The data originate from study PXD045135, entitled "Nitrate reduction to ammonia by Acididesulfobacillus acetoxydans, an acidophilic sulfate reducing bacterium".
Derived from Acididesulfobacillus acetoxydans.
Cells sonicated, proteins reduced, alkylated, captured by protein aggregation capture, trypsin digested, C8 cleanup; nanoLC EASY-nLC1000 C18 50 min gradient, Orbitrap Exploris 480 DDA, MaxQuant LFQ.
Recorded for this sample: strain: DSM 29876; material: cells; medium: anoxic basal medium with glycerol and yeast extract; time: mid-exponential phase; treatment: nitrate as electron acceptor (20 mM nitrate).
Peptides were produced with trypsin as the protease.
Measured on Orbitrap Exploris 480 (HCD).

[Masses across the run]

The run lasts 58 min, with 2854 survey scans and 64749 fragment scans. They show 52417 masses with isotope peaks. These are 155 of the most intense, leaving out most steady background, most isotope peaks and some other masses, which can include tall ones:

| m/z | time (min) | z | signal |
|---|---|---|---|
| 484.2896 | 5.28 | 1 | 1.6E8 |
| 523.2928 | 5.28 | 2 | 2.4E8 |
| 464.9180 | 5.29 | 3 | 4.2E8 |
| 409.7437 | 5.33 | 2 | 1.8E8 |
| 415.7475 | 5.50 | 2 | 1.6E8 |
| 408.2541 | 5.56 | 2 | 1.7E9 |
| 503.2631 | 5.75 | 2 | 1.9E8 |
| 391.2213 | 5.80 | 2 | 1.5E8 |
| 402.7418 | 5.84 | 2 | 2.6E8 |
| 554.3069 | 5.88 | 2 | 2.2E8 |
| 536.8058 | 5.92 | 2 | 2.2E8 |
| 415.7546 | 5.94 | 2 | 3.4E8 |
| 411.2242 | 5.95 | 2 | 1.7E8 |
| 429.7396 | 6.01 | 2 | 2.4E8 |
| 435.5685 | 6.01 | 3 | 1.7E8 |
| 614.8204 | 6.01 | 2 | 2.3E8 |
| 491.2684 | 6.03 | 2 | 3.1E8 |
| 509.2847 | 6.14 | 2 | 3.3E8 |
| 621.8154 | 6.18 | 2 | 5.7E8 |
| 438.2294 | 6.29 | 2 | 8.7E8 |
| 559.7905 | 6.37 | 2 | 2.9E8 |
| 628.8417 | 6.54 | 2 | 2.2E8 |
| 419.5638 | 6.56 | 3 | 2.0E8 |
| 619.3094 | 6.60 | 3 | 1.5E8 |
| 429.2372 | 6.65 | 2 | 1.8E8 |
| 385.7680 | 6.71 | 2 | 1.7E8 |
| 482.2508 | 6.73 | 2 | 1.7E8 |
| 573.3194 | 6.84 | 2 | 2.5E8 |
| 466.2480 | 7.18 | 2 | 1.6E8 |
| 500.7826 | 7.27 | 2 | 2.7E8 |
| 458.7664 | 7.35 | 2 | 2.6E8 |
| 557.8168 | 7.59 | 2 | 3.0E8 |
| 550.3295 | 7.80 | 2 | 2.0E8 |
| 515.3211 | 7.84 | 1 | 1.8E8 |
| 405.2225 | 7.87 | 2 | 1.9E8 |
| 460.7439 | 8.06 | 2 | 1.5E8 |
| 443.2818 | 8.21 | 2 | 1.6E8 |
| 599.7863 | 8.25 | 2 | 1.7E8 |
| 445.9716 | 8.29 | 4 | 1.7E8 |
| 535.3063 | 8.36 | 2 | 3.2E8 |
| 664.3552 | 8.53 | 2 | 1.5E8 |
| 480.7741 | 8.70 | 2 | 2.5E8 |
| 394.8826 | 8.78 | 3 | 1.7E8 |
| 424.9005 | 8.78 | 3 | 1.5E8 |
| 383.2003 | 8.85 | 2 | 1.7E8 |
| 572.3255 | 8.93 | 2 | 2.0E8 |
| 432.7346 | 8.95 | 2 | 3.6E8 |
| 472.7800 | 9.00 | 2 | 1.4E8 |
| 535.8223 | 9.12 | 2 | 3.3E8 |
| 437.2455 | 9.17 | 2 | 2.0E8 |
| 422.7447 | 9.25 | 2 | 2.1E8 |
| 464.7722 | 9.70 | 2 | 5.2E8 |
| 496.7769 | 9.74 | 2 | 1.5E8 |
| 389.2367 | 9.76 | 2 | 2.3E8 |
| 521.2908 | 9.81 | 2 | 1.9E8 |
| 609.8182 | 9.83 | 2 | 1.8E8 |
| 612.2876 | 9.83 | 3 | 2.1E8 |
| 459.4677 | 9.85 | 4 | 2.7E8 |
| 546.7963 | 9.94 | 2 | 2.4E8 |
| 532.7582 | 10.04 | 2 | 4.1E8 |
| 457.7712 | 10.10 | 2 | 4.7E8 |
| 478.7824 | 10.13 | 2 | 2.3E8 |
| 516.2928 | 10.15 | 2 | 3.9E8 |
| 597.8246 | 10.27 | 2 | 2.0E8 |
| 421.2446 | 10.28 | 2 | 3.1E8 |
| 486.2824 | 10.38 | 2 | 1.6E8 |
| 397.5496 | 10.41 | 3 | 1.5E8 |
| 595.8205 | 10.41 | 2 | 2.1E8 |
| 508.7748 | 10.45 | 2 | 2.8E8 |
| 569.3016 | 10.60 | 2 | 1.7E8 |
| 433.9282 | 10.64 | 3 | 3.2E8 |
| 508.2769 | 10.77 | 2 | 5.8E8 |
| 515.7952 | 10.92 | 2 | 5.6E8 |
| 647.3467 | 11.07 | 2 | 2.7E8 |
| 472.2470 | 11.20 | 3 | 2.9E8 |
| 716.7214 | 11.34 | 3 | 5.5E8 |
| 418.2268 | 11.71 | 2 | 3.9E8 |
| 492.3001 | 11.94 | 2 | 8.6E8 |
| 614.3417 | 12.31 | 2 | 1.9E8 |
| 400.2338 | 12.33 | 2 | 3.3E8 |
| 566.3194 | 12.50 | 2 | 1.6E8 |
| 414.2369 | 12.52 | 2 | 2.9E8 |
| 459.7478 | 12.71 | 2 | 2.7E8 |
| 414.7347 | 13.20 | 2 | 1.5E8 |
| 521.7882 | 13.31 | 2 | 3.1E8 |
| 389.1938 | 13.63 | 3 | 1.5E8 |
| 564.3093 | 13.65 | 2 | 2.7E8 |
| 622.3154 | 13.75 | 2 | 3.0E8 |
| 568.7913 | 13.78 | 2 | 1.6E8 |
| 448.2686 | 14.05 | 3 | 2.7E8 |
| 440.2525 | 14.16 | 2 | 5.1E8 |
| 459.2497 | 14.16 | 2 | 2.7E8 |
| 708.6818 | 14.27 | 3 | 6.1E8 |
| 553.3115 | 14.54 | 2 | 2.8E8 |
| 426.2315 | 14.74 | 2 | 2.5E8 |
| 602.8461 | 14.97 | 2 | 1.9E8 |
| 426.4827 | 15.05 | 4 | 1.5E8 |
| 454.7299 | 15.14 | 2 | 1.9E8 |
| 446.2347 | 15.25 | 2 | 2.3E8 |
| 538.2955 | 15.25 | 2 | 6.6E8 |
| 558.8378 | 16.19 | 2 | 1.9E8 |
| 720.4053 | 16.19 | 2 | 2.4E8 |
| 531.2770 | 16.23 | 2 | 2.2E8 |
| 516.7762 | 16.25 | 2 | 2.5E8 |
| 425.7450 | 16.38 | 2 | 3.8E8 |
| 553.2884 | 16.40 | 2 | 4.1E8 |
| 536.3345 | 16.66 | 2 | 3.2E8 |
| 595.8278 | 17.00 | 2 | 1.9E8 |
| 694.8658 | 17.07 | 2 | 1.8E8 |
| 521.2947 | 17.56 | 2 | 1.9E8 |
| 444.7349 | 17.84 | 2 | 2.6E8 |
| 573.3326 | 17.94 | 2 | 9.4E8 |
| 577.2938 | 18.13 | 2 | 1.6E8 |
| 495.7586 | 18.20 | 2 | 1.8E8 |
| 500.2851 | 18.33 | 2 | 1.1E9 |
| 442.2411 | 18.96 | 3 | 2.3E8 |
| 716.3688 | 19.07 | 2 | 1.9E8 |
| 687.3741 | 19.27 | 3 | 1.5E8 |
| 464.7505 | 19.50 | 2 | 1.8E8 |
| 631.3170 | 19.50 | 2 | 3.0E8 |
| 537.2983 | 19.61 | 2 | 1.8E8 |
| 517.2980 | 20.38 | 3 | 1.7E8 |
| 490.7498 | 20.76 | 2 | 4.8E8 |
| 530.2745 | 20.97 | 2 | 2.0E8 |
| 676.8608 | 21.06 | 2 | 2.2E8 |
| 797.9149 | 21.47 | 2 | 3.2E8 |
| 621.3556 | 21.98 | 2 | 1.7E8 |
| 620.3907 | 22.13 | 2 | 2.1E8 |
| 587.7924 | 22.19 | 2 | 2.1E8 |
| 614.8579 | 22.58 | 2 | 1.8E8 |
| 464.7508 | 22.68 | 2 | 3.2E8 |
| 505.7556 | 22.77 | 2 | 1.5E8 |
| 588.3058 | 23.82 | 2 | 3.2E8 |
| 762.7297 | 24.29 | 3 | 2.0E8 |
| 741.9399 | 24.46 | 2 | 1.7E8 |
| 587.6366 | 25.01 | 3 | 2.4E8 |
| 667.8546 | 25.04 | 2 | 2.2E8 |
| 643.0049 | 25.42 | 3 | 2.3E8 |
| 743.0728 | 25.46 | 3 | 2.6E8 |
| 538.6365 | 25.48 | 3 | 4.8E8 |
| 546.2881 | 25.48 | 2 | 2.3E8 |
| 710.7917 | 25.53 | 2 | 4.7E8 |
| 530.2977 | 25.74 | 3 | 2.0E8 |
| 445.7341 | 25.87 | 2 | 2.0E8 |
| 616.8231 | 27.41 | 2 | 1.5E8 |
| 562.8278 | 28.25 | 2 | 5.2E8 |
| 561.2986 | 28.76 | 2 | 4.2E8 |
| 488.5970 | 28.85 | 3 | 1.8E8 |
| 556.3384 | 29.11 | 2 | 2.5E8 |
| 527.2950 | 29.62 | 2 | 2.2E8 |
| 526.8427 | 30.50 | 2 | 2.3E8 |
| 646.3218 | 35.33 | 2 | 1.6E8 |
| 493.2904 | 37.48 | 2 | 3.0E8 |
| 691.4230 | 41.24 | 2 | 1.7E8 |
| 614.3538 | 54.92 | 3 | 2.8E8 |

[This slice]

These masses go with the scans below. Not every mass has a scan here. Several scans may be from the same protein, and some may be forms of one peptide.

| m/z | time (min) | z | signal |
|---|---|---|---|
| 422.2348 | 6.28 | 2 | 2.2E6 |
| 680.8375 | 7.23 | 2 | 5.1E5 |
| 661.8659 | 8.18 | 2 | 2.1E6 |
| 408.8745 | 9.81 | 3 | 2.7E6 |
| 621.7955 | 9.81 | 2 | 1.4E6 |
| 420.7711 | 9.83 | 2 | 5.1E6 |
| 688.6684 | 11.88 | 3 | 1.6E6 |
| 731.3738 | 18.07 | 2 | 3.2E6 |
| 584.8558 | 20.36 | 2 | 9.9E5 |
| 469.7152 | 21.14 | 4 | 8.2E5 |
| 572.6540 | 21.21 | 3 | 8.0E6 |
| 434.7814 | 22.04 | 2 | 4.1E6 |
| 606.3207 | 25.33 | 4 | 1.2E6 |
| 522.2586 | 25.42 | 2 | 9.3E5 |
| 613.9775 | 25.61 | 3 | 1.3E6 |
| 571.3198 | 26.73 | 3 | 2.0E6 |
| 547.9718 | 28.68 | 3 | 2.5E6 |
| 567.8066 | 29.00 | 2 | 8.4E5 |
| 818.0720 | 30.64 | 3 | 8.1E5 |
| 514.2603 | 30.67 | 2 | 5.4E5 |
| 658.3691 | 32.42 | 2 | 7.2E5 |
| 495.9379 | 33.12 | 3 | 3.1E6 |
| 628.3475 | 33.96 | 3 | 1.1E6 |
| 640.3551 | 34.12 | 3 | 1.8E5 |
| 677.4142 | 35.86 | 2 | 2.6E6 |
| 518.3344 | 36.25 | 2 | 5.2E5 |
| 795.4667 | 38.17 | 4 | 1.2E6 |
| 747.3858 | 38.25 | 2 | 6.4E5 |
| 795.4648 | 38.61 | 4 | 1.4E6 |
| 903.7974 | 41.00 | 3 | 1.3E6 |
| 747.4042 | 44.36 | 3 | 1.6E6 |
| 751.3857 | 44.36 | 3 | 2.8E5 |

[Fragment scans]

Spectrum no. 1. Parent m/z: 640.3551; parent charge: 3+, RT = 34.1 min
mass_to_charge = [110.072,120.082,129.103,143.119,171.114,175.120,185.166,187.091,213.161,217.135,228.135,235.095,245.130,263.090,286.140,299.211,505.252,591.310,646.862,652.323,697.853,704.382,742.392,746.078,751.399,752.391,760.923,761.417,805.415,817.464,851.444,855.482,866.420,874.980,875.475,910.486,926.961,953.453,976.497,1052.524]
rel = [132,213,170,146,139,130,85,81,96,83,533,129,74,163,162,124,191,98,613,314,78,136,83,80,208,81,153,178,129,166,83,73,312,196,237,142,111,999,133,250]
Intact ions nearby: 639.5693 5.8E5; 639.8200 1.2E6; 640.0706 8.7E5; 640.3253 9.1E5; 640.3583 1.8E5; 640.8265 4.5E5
Likeliest peptide: VADLLDPEEFAFKLRR
ID confidence: 90%
Interpreted peaks: y1 175.12, y10++ 646.86, y11++ 704.38, y12++ 760.92, y13++ 817.46, y14++ 874.98, y15++ 910.49, b2 171.11, b3 286.14, a2 143.12, imm(F) 120.08, y14++ isotope 875.48

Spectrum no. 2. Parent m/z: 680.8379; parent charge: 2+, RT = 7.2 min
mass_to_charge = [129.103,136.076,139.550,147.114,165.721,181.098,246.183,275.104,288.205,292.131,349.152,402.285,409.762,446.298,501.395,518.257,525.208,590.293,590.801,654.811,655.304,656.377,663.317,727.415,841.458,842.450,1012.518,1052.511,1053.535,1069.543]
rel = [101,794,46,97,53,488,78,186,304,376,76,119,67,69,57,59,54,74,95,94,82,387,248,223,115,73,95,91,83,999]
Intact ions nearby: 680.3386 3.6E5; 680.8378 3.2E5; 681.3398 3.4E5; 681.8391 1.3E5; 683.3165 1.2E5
Likeliest peptide: YQGGNNAGH[+15.9949]TVVK
ID confidence: 70%
Interpreted peaks: y1 147.11, y2 246.18, y4 446.30, y6 656.38, y7 727.42, y8 841.46, y10 1012.52, y11 1069.54, b2 292.13, b3 349.15, y1-H2O 129.10, y11-NH3 1052.51, b2-NH3 275.10, imm(Y) 136.08

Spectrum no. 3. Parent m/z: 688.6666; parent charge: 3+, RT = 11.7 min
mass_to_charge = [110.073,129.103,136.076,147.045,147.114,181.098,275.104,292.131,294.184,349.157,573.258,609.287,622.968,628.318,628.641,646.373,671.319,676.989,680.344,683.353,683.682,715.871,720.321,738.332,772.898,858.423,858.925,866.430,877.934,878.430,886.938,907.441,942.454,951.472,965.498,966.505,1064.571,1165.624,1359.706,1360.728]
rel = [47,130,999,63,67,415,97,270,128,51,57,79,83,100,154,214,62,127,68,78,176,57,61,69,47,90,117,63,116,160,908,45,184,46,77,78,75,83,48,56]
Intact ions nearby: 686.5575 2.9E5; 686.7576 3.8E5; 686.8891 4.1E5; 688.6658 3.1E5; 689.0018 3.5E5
Likeliest peptide: YQGGNNAGHTVVKEGEEFK
ID confidence: 99%
Interpreted peaks: y1 147.11, y2 294.18, y5 609.29, y6 738.33, y7 866.43, y8 965.50, y9 1064.57, y10 1165.62, y12 1359.71, y12++ 680.34, y13++ 715.87, y14++ 772.90, y16++ 858.42, y17++ 886.94, b2 292.13, b3 349.16, y1-H2O 129.10, y6-H2O 720.32, y17-H2O++ 877.93, y17-NH3++ 878.43, y18-NH3++ 942.45, b2-NH3 275.10, imm(H) 110.07, imm(Y) 136.08, y16++ isotope 858.93, y8 isotope 966.51

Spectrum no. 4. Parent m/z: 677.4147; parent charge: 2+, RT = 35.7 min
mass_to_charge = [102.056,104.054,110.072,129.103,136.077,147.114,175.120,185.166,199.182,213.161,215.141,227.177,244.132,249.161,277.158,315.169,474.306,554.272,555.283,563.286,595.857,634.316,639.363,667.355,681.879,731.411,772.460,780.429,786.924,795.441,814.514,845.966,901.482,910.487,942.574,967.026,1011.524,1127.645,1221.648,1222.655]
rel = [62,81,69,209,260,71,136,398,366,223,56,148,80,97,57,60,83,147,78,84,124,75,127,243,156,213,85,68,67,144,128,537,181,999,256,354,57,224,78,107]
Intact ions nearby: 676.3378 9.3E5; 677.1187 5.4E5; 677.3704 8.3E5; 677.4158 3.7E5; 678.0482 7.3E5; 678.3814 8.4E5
Likeliest peptide: LLGQGAGEILAALK
ID confidence: 90%
Interpreted peaks: y1 147.11, y8 814.51, y10 942.57, y12 1127.65, b2 227.18, y1-H2O 129.10, a2 199.18, imm(E) 102.06

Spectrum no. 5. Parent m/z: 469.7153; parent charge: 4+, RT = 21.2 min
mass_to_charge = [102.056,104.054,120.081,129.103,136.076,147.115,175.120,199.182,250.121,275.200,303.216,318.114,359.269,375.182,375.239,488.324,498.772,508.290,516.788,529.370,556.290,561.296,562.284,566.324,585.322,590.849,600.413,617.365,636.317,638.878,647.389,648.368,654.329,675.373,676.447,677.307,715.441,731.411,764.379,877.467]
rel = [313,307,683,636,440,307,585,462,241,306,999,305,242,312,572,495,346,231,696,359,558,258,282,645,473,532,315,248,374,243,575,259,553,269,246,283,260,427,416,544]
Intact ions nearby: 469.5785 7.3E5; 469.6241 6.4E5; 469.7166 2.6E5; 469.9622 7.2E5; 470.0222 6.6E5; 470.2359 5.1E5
Likeliest peptide: no confident match

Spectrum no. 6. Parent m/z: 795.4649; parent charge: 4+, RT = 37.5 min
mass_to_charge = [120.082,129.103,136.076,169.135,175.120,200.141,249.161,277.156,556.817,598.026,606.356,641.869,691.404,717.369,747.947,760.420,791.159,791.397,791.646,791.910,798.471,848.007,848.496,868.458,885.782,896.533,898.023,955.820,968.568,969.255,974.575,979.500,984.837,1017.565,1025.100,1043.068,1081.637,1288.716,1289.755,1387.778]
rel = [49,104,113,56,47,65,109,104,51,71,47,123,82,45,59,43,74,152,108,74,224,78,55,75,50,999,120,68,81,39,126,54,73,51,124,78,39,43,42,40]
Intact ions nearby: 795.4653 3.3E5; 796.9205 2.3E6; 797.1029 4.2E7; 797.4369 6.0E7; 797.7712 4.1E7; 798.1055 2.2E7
Likeliest peptide: LYIEKIEQLTGVPVTLVAVGPGREQTIVR
ID confidence: 99%
Interpreted peaks: y1 175.12, y10++ 556.82, y11++ 606.36, y12++ 641.87, y13++ 691.40, y14++ 747.95, y15++ 798.47, y16++ 848.01, y17++ 896.53, y17+++ 598.03, y19++ 974.58, y20++ 1025.10, y21++ 1081.64, b2 277.16, b8 1017.57, b11 1288.72, b12 1387.78, a2 249.16, imm(Y) 136.08

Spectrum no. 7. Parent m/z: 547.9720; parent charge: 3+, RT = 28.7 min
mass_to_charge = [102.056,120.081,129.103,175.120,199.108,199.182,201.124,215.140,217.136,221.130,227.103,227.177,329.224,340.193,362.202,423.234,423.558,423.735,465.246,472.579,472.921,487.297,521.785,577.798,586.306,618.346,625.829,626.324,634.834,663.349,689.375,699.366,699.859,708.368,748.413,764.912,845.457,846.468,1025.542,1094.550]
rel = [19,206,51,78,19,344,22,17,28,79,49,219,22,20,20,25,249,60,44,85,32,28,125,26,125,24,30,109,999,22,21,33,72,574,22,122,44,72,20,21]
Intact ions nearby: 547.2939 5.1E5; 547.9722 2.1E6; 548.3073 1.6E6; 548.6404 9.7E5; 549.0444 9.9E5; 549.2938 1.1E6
Likeliest peptide: LLFPELSHVMGSRR
ID confidence: 99%
Interpreted peaks: y1 175.12, y8++ 465.25, y9++ 521.79, y10++ 586.31, y11++ 634.83, y11+++ 423.56, y12++ 708.37, y12+++ 472.58, y13++ 764.91, b2 227.18, y9-NH3 1025.54, y10-NH3++ 577.80, y11-H2O++ 625.83, y11-NH3++ 626.32, y12-H2O++ 699.37, y12-NH3++ 699.86, a2 199.18, internal PE-CO 199.11, internal LS 201.12, internal PE 227.10, internal PELSHV 663.35, imm(E) 102.06, imm(F) 120.08

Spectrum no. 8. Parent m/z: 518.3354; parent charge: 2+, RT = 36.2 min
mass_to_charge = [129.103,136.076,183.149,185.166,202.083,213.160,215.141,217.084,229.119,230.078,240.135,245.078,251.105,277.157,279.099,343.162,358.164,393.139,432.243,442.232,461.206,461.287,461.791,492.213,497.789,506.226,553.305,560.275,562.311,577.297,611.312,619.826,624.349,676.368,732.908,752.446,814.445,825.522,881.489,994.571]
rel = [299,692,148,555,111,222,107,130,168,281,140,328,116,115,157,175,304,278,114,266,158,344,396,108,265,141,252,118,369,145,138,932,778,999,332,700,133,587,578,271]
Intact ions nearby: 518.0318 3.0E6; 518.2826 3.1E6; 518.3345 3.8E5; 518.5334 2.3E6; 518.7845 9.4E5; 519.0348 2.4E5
Likeliest peptide: LPPVLDLIR
ID confidence: 90%
Interpreted peaks: y7 825.52, y8++ 461.79, a2 183.15
Probably co-isolated: VLNDYLLDELEKYTKRG/4 at m/z 518.03, with b2 213.16, b4 442.23, y4 461.29, y5 624.35, y6 752.45, y7 881.49, y8 994.57

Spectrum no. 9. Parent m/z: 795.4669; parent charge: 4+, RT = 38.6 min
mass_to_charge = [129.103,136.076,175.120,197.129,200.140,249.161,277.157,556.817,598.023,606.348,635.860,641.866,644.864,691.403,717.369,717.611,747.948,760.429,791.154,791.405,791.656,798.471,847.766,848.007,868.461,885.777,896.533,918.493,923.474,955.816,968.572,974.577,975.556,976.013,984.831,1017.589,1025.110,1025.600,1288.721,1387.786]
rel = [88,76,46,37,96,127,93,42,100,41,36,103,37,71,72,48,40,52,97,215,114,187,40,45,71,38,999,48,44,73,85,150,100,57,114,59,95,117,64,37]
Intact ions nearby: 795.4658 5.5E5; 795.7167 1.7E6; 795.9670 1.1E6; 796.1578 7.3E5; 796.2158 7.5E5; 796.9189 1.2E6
The same precursor as scan 6. Shared peaks include that scan's y13++, y14++, y15++, y16++, y17++, y17+++, y19++ and y20++.
Likeliest peptide: LYIEKIEQLTGVPVTLVAVGPGREQTIVR
ID confidence: 90%
Interpreted peaks: y1 175.12, y10++ 556.82, y11++ 606.35, y12++ 641.87, y13++ 691.40, y14++ 747.95, y15++ 798.47, y16++ 848.01, y17++ 896.53, y17+++ 598.02, y19++ 974.58, y20++ 1025.11, b2 277.16, b11 1288.72, b11++ 644.86, b12 1387.79, b11-H2O++ 635.86, b19-NH3++ 1025.60, a2 249.16, internal VP 197.13, imm(Y) 136.08

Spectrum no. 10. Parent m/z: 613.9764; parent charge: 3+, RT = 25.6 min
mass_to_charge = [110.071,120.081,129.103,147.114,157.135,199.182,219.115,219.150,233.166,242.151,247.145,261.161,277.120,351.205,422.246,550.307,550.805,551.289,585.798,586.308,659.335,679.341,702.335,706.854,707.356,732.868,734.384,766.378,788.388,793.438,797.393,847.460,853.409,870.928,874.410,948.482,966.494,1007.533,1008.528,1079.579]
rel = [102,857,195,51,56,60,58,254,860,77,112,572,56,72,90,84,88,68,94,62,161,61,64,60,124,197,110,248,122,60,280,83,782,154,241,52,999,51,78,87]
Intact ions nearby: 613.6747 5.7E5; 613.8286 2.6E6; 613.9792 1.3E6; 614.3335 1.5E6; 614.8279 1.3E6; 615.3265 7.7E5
Likeliest peptide: VFEFFGEHLSTEKRN
ID confidence: 99%
Interpreted peaks: y6 734.38, y7 847.46, y10++ 585.80, y11++ 659.34, y12++ 732.87, y13++ 797.39, y14++ 870.93, b2 247.15, y13-H2O++ 788.39, a2 219.15, internal FE 277.12, imm(H) 110.07, imm(F) 120.08
Probably co-isolated: FLLSSQEAGFK/2 at m/z 613.83, with y1 147.11, b2 261.16, y3 351.21, y5 551.29, y6 679.34, y7 766.38, y8 853.41, y9 966.49, y10 1079.58

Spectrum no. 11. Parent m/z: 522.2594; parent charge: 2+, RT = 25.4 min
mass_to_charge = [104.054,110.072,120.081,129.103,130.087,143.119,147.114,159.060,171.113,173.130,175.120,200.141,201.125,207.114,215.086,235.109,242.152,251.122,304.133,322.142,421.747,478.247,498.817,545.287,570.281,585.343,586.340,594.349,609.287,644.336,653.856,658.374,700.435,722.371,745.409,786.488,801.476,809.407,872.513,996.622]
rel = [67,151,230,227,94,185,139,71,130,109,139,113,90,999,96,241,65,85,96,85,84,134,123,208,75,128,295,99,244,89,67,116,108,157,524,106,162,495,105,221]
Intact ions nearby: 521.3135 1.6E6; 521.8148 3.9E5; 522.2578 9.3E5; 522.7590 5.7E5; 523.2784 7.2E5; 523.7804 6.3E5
Likeliest peptide: SFSLMM[+15.9949]GVR
ID confidence: 98%
Interpreted peaks: y1 175.12, y4 478.25, y5 609.29, y6 722.37, y7 809.41, b2 235.11, b3 322.14, y5-CH4SO 545.29, y6-CH4SO 658.37, y7-CH4SO 745.41, b3-H2O 304.13, a2 207.11, internal SL-CO 173.13, internal SL 201.13, imm(M) 104.05, imm(F) 120.08

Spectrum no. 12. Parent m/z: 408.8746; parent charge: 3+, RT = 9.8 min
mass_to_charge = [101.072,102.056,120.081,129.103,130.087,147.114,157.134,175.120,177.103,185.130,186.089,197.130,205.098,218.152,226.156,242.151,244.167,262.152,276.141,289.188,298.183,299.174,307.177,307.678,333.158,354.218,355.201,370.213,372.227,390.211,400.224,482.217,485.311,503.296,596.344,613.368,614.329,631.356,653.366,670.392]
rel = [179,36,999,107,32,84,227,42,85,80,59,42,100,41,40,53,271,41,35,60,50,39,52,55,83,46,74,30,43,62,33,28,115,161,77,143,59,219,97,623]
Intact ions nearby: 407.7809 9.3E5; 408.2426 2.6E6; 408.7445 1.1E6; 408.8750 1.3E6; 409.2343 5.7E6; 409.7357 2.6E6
Likeliest peptide: FGHGT[-18.0106]PDEIAAK
ID confidence: 15%
Not ruled out: FGHGTPD[-18.0106]EIAAK (15%); FGHGTPDE[-18.0106]IAAK (10%)
Too few site-determining ions to place the modification firmly.
Interpreted peaks (best match): y1 147.11, y2 218.15, y3 289.19, b2 205.10, b5 482.22, y1-H2O 129.10, y1-NH3 130.09, a2 177.10, imm(E) 102.06, imm(F) 120.08

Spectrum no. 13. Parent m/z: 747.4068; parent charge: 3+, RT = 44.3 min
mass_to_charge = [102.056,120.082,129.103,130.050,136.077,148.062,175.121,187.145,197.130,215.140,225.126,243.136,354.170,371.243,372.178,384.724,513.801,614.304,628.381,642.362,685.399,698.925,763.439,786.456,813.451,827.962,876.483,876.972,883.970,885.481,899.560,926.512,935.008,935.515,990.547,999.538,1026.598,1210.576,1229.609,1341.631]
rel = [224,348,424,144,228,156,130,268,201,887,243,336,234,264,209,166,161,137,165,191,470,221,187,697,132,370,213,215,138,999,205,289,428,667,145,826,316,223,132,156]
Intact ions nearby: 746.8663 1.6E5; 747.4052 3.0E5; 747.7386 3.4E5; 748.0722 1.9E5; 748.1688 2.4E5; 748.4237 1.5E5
Likeliest peptide: ELEVDEEIRDILTGTGVPVR
ID confidence: 90%
Interpreted peaks: y1 175.12, y3 371.24, y6 628.38, y7 685.40, y8 786.46, y13++ 698.93, y14++ 763.44, y15++ 827.96, y16++ 885.48, y17++ 935.01, y18++ 999.54, b2 243.14, b3 372.18, b11 1341.63, y8-H2O++ 384.72, y16-H2O++ 876.48, y16-NH3++ 876.97, y17-NH3++ 926.51, y18-H2O++ 990.55, b2-H2O 225.13, b3-H2O 354.17, b10-H2O 1210.58, a1 102.06, a2 215.14, internal VP 197.13, y17++ isotope 935.52

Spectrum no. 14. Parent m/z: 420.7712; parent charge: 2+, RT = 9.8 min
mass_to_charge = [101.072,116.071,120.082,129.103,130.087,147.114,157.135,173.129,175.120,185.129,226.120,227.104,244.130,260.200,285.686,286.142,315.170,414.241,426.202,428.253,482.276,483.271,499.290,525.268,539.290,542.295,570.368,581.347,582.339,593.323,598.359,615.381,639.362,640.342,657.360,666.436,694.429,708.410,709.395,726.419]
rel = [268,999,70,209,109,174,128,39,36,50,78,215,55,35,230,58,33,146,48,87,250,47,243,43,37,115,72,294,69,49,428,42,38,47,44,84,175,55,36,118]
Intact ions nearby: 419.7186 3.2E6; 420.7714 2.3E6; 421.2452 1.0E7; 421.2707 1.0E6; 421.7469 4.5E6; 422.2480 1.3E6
Likeliest peptide: RPIDVIK
ID confidence: 85%
Interpreted peaks: y1 147.11, y2 260.20, b4 482.28, b5 581.35, b6 694.43, y1-H2O 129.10, y1-NH3 130.09, a6 666.44
Probably co-isolated: ALKDAVQP/2 at m/z 421.24, with y1 116.07, b2 185.13, y2 244.13, y4 414.24, b4 428.25, b5 499.29, b6 598.36, y6 657.36, b7 726.42

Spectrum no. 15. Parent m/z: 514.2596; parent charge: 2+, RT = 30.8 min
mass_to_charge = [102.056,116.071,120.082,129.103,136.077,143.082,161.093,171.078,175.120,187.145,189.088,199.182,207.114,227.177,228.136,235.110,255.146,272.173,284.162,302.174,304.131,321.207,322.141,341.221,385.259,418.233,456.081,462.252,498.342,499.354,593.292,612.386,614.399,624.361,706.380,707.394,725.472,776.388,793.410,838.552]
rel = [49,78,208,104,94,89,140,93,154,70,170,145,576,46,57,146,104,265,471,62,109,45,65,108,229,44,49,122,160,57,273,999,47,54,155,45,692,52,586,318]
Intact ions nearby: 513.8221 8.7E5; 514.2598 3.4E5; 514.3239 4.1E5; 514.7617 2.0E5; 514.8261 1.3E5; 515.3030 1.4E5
Against scan 11, this peptide measures about 16.00 Da lighter. The peaks in common include that scan's b2, b3 and y1. Shifted by that mass: that scan's y4 to 462.25, y5 to 593.29, y6 to 706.38, y7 to 793.41.
Likeliest peptide: SFSLMMGVR
ID confidence: 99%
Interpreted peaks: y1 175.12, y4 462.25, y5 593.29, y6 706.38, y7 793.41, b2 235.11, b3 322.14, y7-NH3 776.39, b3-H2O 304.13, a2 207.11, imm(F) 120.08
Probably co-isolated: STLINLIPR/2 at m/z 513.82, with b2 189.09, y2 272.17, b3 302.17, y3 385.26, y4 498.34, y5 612.39, y6 725.47, y7 838.55

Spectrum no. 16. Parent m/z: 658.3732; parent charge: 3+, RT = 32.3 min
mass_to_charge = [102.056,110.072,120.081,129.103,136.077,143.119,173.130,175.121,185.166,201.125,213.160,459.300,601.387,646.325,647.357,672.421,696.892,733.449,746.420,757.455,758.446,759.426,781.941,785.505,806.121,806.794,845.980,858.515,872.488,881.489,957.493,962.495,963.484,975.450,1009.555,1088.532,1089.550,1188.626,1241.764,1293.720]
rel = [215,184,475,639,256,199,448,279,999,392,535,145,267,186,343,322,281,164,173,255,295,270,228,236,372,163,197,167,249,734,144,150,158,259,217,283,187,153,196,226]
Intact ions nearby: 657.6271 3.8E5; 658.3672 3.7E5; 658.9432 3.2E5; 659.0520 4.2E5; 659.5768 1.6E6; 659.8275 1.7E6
Likeliest peptide: KLEESEMAGIVLAAAGVKR isolated at M+1
ID confidence: 90%
Interpreted peaks: y1 175.12, y4 459.30, y6 601.39, y7 672.42, y8 785.51, b9 975.45, b10 1088.53, imm(E) 102.06

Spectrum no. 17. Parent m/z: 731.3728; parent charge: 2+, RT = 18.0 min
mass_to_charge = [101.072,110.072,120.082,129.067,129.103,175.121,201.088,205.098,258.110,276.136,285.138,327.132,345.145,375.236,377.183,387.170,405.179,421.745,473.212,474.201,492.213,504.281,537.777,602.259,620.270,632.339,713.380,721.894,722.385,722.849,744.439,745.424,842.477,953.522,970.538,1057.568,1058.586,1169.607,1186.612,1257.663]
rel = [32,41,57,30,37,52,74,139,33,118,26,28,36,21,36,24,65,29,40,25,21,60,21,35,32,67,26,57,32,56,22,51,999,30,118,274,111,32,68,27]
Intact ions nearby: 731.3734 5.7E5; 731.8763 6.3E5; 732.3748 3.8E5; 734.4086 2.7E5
Likeliest peptide: FGAESQPLQETVR
ID confidence: 99%
Interpreted peaks: y1 175.12, y3 375.24, y4 504.28, y5 632.34, y6 745.42, y7 842.48, y7++ 421.75, y8 970.54, y9 1057.57, y10 1186.61, b2 205.10, b3 276.14, b4 405.18, b5 492.21, b6 620.27, b4-H2O 387.17, b5-H2O 474.20, b6-H2O 602.26, a4 377.18, internal GA 129.07, internal AE 201.09, internal QE 258.11, internal ESQ-H2O 327.13, internal ESQ 345.15, imm(Q) 101.07, imm(F) 120.08

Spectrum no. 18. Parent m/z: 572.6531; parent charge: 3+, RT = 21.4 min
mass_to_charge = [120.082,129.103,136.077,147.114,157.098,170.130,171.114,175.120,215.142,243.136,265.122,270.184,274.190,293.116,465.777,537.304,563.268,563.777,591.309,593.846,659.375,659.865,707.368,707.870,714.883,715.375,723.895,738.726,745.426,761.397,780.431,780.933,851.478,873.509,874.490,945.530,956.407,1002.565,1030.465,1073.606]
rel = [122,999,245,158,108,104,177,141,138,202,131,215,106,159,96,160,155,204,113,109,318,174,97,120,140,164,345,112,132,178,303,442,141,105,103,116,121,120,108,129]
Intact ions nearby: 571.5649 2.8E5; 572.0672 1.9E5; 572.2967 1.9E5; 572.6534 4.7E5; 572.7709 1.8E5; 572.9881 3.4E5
Likeliest peptide: GVIEMLAEKNQDIKK
ID confidence: 99%
Interpreted peaks: y1 147.11, y6 745.43, y8 1002.57, y9 1073.61, y9++ 537.30, y10++ 593.85, y11++ 659.38, y12++ 723.90, y13++ 780.43, b2 157.10, b3 270.18, y12-H2O++ 714.88, y12-NH3++ 715.38, a2 129.10, internal IE-CO 215.14, internal IE 243.14, y13++ isotope 780.93

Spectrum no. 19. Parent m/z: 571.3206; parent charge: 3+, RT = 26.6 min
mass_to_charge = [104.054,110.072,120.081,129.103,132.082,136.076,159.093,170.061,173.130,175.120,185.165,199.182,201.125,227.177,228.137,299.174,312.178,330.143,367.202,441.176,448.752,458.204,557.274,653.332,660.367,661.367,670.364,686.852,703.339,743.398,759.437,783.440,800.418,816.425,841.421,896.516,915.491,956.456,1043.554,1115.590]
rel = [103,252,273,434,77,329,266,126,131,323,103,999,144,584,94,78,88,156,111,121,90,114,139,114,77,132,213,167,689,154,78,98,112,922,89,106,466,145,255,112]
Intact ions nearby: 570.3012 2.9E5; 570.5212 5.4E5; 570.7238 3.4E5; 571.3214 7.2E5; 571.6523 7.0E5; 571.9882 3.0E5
Likeliest peptide: LLISGNAQVIMPYHR
ID confidence: 99%
Interpreted peaks: y1 175.12, y2 312.18, y5 703.34, y6 816.43, y7 915.49, y8 1043.55, y12++ 686.85, y13++ 743.40, b2 227.18, b9 896.52, a2 199.18, internal IS-CO 173.13, internal IS 201.13, internal QV 228.14, internal AQV 299.17, internal SGNA 330.14, imm(M) 104.05, imm(H) 110.07, imm(Y) 136.08

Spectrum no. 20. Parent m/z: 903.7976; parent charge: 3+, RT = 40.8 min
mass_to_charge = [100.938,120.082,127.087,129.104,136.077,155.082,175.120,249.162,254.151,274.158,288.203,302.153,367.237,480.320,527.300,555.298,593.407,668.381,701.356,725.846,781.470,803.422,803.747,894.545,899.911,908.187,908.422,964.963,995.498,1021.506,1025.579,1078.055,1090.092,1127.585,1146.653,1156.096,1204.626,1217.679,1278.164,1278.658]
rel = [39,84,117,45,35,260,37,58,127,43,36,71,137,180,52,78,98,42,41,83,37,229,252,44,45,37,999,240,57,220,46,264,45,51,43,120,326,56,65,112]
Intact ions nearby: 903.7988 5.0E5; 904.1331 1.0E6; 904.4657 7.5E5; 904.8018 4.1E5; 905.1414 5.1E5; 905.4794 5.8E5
Likeliest peptide: GPFPGVILIPHMPGWDEFSRETAR
ID confidence: 90%
Interpreted peaks: y1 175.12, y8 995.50, y12++ 725.85, y15++ 908.42, y16++ 964.96, y17++ 1021.51, y18++ 1078.06, y19++ 1127.59, y20++ 1156.10, y21++ 1204.63, y21+++ 803.42, y22++ 1278.16, b2 155.08, b3 302.15, b6 555.30, b7 668.38, b8 781.47, b9 894.55, y15-NH3++ 899.91, a2 127.09, a3 274.16, a6 527.30, internal PGV 254.15, internal PGVI 367.24, internal PGVIL 480.32, internal PGVILI 593.41, imm(F) 120.08, y22++ isotope 1278.66

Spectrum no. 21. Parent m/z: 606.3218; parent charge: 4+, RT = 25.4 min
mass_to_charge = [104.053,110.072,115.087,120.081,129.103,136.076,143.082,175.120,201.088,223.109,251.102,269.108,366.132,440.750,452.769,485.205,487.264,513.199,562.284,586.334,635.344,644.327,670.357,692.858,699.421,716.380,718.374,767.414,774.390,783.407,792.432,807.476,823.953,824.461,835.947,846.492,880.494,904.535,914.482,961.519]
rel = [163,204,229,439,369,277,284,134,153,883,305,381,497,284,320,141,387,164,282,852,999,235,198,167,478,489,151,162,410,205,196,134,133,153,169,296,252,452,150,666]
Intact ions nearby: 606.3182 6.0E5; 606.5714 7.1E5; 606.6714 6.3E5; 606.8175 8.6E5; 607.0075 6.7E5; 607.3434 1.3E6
Likeliest peptide: AAAEAGSFAPMKPELAPLAESVHK
ID confidence: 60%
Interpreted peaks: y6 670.36, y8 880.49, y8++ 440.75, y15++ 823.95, b2 143.08, y1-H2O 129.10, a2 115.09, imm(M) 104.05, imm(H) 110.07, imm(F) 120.08, y15++ isotope 824.46
Probably co-isolated: M[+15.9949]RIEGIPTPYLDRLK/3 at m/z 606.68, with b6 716.38, y6 807.48, y7 904.54, b8 914.48

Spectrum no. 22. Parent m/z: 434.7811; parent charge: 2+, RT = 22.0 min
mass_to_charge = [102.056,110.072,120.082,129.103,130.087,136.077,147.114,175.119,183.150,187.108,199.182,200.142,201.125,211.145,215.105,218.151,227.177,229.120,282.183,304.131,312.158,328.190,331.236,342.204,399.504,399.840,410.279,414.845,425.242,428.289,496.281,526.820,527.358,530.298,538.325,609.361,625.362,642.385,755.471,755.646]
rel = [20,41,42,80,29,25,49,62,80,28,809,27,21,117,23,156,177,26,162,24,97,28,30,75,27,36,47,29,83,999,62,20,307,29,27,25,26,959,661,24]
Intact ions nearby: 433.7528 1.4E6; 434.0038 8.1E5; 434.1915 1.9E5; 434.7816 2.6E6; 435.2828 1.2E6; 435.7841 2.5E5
Likeliest peptide: ILDVPLAK
ID confidence: 99%
Interpreted peaks: y1 147.11, y2 218.15, y3 331.24, y4 428.29, y5 527.36, y6 642.39, y7 755.47, b2 227.18, b3 342.20, b5 538.33, y1-H2O 129.10, y1-NH3 130.09, y2-H2O 200.14, y2-NH3 201.13, y4-H2O 410.28, y6-NH3 625.36, a2 199.18, internal PL-CO 183.15, internal DV-CO 187.11, internal PL 211.15, internal DV 215.11, internal LD 229.12, internal PLA 282.18, internal DVP 312.16, internal LDV 328.19, internal LDVP 425.24

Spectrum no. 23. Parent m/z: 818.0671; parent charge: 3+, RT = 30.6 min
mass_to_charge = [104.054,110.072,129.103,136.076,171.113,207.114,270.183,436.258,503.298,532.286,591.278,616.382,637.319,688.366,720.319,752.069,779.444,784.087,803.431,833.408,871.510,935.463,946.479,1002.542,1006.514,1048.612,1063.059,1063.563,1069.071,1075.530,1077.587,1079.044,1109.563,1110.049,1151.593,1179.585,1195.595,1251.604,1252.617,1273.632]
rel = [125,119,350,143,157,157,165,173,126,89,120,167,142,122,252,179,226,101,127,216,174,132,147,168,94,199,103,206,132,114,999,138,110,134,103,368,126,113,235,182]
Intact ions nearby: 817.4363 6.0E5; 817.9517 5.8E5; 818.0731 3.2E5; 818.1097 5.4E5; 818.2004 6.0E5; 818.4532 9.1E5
Likeliest peptide: AYTTRVGEGPFPTELLEETGER
ID confidence: 90%
Interpreted peaks: y5 591.28, y6 720.32, y7 833.41, y8 946.48, y9 1075.53, y11 1273.63, y11++ 637.32, y20++ 1109.56, b9 935.46, b11 1179.59, a2 207.11, a11 1151.59, imm(Y) 136.08
Probably co-isolated: TAKFPVGVAMLPGNVRPGTPTGGGNLYIINTR/4 at m/z 817.95, with y4 503.30, y5 616.38, y6 779.44, b9 871.51, b10 1002.54

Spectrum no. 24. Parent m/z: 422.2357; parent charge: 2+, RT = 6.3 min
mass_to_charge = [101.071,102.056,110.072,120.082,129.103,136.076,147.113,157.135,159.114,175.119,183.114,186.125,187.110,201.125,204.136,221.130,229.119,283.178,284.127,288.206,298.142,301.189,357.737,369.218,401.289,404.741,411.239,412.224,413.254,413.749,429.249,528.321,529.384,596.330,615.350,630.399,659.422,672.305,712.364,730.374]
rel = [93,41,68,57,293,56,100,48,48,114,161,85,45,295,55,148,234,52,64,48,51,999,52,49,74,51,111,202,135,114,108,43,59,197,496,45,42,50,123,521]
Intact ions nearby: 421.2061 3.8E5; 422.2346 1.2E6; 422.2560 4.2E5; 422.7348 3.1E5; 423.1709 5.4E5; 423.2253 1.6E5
Likeliest peptide: LDSVQPGK
ID confidence: 99%
Interpreted peaks: y1 147.11, y2 204.14, y3 301.19, y4 429.25, y5 528.32, y6 615.35, y7 730.37, b2 229.12, y1-H2O 129.10, y2-H2O 186.13, y2-NH3 187.11, y3-H2O 283.18, y4-H2O 411.24, y4-NH3 412.22, y7-H2O 712.36, b3-H2O 298.14, a2 201.13, imm(Q) 101.07

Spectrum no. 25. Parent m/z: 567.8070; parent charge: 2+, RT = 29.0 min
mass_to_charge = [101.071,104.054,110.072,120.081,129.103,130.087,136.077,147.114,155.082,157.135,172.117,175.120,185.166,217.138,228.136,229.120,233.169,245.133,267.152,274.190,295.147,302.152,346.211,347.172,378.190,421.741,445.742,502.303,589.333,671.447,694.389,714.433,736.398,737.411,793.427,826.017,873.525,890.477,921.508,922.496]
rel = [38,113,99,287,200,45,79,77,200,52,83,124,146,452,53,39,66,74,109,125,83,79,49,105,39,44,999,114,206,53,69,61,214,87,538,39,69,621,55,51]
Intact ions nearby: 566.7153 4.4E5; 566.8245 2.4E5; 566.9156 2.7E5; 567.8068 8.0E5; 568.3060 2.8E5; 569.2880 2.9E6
Likeliest peptide: MLPGFSVEVR
ID confidence: 99%
Interpreted peaks: y1 175.12, y2 274.19, y4 502.30, y5 589.33, y6 736.40, y7 793.43, y8 890.48, y8++ 445.74, b2 245.13, a2 217.14, internal PG 155.08, internal VE 229.12, internal PGF 302.15, imm(M) 104.05, imm(F) 120.08

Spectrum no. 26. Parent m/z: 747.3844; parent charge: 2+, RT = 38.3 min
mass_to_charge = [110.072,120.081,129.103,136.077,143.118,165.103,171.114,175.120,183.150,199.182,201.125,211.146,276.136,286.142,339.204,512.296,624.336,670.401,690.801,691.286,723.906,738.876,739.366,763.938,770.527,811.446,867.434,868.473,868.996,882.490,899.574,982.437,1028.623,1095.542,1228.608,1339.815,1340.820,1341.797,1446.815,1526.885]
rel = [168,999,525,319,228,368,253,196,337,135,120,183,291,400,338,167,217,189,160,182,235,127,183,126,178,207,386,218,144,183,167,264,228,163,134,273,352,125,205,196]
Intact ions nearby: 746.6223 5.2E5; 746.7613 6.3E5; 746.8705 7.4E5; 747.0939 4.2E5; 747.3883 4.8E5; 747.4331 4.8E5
Likeliest peptide: VADLLDPEEFAFK
ID confidence: 99%
Interpreted peaks: y4 512.30, y7 867.43, y9 1095.54, b2 171.11, b3 286.14, y1-H2O 129.10, a2 143.12, precursor-NH3++ 738.88, imm(F) 120.08

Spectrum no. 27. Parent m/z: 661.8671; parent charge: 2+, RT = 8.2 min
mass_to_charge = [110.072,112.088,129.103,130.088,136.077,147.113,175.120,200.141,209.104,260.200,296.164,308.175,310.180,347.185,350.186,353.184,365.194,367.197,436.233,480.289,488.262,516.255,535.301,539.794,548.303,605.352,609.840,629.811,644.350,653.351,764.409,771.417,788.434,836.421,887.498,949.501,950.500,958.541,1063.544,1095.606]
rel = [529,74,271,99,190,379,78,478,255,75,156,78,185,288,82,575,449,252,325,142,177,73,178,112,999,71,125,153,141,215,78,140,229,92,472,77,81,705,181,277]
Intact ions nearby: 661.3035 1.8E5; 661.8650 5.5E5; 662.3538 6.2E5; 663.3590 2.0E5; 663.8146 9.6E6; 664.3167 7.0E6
Likeliest peptide: NIHAVQTANNIK
ID confidence: 99%
Interpreted peaks: y1 147.11, y2 260.20, y7 788.43, y8 887.50, y9 958.54, y10 1095.61, y10++ 548.30, b3 365.19, b4 436.23, b5 535.30, b7 764.41, b9 949.50, b10 1063.54, y1-H2O 129.10, y1-NH3 130.09, y7-NH3 771.42, y10-NH3++ 539.79, b3-H2O 347.19, a2 200.14, precursor-NH3++ 653.35, internal HA 209.10, internal HAV 308.18, imm(H) 110.07, b9 isotope 950.50

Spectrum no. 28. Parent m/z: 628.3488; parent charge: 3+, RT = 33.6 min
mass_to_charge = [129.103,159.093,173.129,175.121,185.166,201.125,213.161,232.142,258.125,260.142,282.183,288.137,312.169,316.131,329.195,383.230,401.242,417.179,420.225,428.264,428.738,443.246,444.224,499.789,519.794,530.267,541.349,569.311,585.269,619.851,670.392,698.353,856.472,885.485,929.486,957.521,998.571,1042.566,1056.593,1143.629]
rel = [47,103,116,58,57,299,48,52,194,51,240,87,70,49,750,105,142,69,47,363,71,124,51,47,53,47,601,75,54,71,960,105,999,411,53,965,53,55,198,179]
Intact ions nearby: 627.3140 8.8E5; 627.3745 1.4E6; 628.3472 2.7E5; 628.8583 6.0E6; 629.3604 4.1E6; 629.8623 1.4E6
Likeliest peptide: DILTGTGVPVREAQRNR isolated at M+1
ID confidence: 40%
Not ruled out: SALRLGAEEVTVYYRR (5%)
More than one peptide fits the precursor and some of the fragments.
Interpreted peaks (best match): y1 175.12, y7 929.49, b4 443.25, b12++ 619.85, a2 201.13

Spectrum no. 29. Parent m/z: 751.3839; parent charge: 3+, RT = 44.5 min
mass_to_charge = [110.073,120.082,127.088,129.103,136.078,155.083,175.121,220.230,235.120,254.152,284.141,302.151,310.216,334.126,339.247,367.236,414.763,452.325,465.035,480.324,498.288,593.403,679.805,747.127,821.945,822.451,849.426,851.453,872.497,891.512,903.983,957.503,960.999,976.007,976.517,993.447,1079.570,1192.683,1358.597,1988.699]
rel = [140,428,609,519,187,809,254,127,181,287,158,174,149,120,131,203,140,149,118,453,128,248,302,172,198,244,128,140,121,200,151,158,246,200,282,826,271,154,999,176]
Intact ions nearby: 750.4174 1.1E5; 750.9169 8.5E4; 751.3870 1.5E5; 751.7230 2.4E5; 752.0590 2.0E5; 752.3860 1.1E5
Against scan 20, this peptide measures about 457.24 Da lighter. Recurring here: scan 20's b2, b3 and y1. Shifted by that mass, divided by the ion's charge: that scan's y15++ to 679.81 (y11++ here), y18++ to 849.43 (y14++ here), y21++ to 976.01 (y17++ here).
Likeliest peptide: GPFPGVILIPHMPGWDEFSR
ID confidence: 90%
Interpreted peaks: y1 175.12, y8 993.45, y11 1358.60, y11++ 679.81, y14++ 849.43, y17++ 976.01, b2 155.08, b3 302.15, b3-H2O 284.14, a2 127.09, internal PH 235.12, internal PGV 254.15, internal PGVI 367.24, internal PGVIL 480.32, internal PGVILI 593.40, imm(H) 110.07, imm(F) 120.08, y17++ isotope 976.52

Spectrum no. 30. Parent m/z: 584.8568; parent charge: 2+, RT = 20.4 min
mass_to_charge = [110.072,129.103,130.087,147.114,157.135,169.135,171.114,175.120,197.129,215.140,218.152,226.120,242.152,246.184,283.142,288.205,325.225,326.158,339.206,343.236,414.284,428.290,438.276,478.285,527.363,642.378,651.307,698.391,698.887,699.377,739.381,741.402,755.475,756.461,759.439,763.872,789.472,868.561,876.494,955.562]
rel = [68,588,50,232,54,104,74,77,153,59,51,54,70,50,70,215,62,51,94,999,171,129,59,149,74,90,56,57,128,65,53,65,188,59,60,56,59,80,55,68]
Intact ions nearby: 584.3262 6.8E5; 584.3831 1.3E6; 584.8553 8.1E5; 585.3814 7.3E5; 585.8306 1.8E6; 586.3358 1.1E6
Against scan 22, the neutral mass is about 300.15 Da heavier. The peaks in common include scan 22's y1, y2, y4, y5, y6 and y7.
Likeliest peptide: GDKILDVPLAK
ID confidence: 99%
Interpreted peaks: y1 147.11, y2 218.15, y4 428.29, y5 527.36, y6 642.38, y7 755.48, y8 868.56, b7 741.40, y1-H2O 129.10, y1-NH3 130.09, b3-H2O 283.14

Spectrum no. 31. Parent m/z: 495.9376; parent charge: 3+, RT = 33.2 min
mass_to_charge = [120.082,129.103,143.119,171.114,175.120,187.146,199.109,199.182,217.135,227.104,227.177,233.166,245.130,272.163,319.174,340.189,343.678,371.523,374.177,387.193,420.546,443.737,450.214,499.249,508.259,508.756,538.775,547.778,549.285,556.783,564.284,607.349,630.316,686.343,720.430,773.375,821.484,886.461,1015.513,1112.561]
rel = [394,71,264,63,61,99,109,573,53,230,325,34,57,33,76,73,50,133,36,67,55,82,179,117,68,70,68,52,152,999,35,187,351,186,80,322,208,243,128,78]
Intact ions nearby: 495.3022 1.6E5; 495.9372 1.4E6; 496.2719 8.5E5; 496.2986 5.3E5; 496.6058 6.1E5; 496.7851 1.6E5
Compared with scan 7, the neutral mass is about 156.10 Da lighter. The peaks in common include scan 7's b2 and y1. Shifted by that mass, divided by the ion's charge: scan 7's y8++ to 387.19 (y7++ here), y9++ to 443.74 (y8++ here), y10++ to 508.26 (y9++ here), y11++ to 556.78 (y10++ here), y11+++ to 371.52 (y10+++ here).
Likeliest peptide: LLFPELSHVMGSR
ID confidence: 99%
Interpreted peaks: y1 175.12, y3 319.17, y4 450.21, y5 549.29, y6 686.34, y6++ 343.68, y7 773.38, y7++ 387.19, y8 886.46, y8++ 443.74, y9 1015.51, y9++ 508.26, y10 1112.56, y10++ 556.78, y10+++ 371.52, y11++ 630.32, y11+++ 420.55, b2 227.18, y2-NH3 245.13, y9-H2O++ 499.25, y10-H2O++ 547.78, a2 199.18, internal PE-CO 199.11, internal PE 227.10, internal PEL 340.19, internal PELSH 564.28, imm(F) 120.08, y9++ isotope 508.76
Probably co-isolated: GITIFDVVK/2 at m/z 496.30, with b2 171.11, b3 272.16, y5 607.35, y6 720.43, y7 821.48

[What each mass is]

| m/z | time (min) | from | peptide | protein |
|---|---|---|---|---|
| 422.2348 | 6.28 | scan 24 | LDSVQPGK | Citrate lyase alpha chain (A0A8S0X5V0) |
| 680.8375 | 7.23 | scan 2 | YQGGNNAGH[+15.9949]TVVK (uncertain) | purA, if the peptide is right |
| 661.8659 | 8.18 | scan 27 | NIHAVQTANNIK | Type III restriction enzyme, res subunit (A0A8S0W2P7) |
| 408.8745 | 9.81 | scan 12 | FGHGT[-18.0106]PDEIAAK (only a guess) | Alpha/Beta hydrolase fold (A0A8S0W285), if the peptide is right |
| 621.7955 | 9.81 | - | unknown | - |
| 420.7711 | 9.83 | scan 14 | RPIDVIK | Type III restriction enzyme, res subunit (A0A8S0W2P7) |
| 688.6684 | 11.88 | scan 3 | YQGGNNAGHTVVKEGEEFK | purA |
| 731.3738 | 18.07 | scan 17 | FGAESQPLQETVR | PD-(D/E)XK nuclease family transposase (A0A8S0X265) |
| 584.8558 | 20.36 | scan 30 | GDKILDVPLAK | hemC |
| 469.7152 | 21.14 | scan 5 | unknown | - |
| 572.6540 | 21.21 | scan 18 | GVIEMLAEKNQDIKK | PD-(D/E)XK nuclease family transposase (A0A8S0X265) |
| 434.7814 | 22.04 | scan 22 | ILDVPLAK | hemC |
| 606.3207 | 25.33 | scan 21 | AAAEAGSFAPMKPELAPLAESVHK (uncertain) | Type III restriction enzyme, res subunit (A0A8S0W2P7), if the peptide is right |
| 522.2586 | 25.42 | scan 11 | SFSLMM[+15.9949]GVR | Cysteine-rich domain protein (A0A8S0XAX6) |
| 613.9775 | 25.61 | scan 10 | VFEFFGEHLSTEKRN | Alpha/Beta hydrolase fold (A0A8S0W285) |
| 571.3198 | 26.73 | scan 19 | LLISGNAQVIMPYHR | purA |
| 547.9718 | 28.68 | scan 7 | LLFPELSHVMGSRR | Cysteine-rich domain protein (A0A8S0XAX6) |
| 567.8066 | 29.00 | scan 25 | MLPGFSVEVR | Cysteine-rich domain protein (A0A8S0XAX6) |
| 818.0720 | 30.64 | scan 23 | AYTTRVGEGPFPTELLEETGER | purA |
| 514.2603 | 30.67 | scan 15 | SFSLMMGVR | Cysteine-rich domain protein (A0A8S0XAX6) |
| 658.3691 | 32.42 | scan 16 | KLEESEMAGIVLAAAGVKR isolated at M+1 | hemC |
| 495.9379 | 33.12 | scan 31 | LLFPELSHVMGSR | Cysteine-rich domain protein (A0A8S0XAX6) |
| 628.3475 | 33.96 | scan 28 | DILTGTGVPVREAQRNR isolated at M+1 (only a guess) | Cysteine-rich domain protein (A0A8S0XAX6), if the peptide is right |
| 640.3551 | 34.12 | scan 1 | VADLLDPEEFAFKLRR | purA |
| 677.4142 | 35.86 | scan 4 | LLGQGAGEILAALK | hemC |
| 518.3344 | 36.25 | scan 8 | LPPVLDLIR | Cysteine-rich domain protein (A0A8S0XAX6) |
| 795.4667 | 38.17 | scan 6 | LYIEKIEQLTGVPVTLVAVGPGREQTIVR | purA |
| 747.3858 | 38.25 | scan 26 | VADLLDPEEFAFK | purA |
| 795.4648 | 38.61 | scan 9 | LYIEKIEQLTGVPVTLVAVGPGREQTIVR | purA |
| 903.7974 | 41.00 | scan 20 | GPFPGVILIPHMPGWDEFSRETAR | Alpha/Beta hydrolase fold (A0A8S0W285) |
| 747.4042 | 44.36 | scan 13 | ELEVDEEIRDILTGTGVPVR | Cysteine-rich domain protein (A0A8S0XAX6) |
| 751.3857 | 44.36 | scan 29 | GPFPGVILIPHMPGWDEFSR | Alpha/Beta hydrolase fold (A0A8S0W285) |

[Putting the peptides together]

- Scans 1, 3, 6, 9, 19, 23 and 26: 6 peptides of Adenylosuccinate synthetase (purA, A0A8S0WE23). These scans cover residues 33-51, 96-110, 147-162, 267-288 and 395-423 of its 427 residues. Scan 2 may belong here too.
- Scans 4, 16, 22 and 30: 4 peptides of Porphobilinogen deaminase (hemC, A0A8S0W8D1). These scans cover residues 43-53, 156-174 and 290-303 of its 303 residues.
- Scans 7, 8, 11, 13, 15, 25 and 31: 6 peptides of Cysteine-rich domain protein (DEACI_1099, A0A8S0XAX6). These scans cover residues 7-15, 77-85, 188-197, 229-248 and 266-279 of its 327 residues. Scan 28 may belong here too.
- Scans 10, 20 and 29: 3 peptides of Alpha/Beta hydrolase fold (DEACI_1081, A0A8S0W285). These scans cover residues 39-62 and 245-259 of its 259 residues. Scan 12 may belong here too.
- Scans 14 and 27: 2 peptides of Type III restriction enzyme, res subunit (DEACI_1511, A0A8S0W2P7). These scans cover residues 93-104 and 245-251 of its 1048 residues. Scan 21 may belong here too.
- Scans 17 and 18: 2 peptides of PD-(D/E)XK nuclease family transposase (DEACI_2145, A0A8S0X265). These scans cover residues 212-226 and 297-309 of its 344 residues.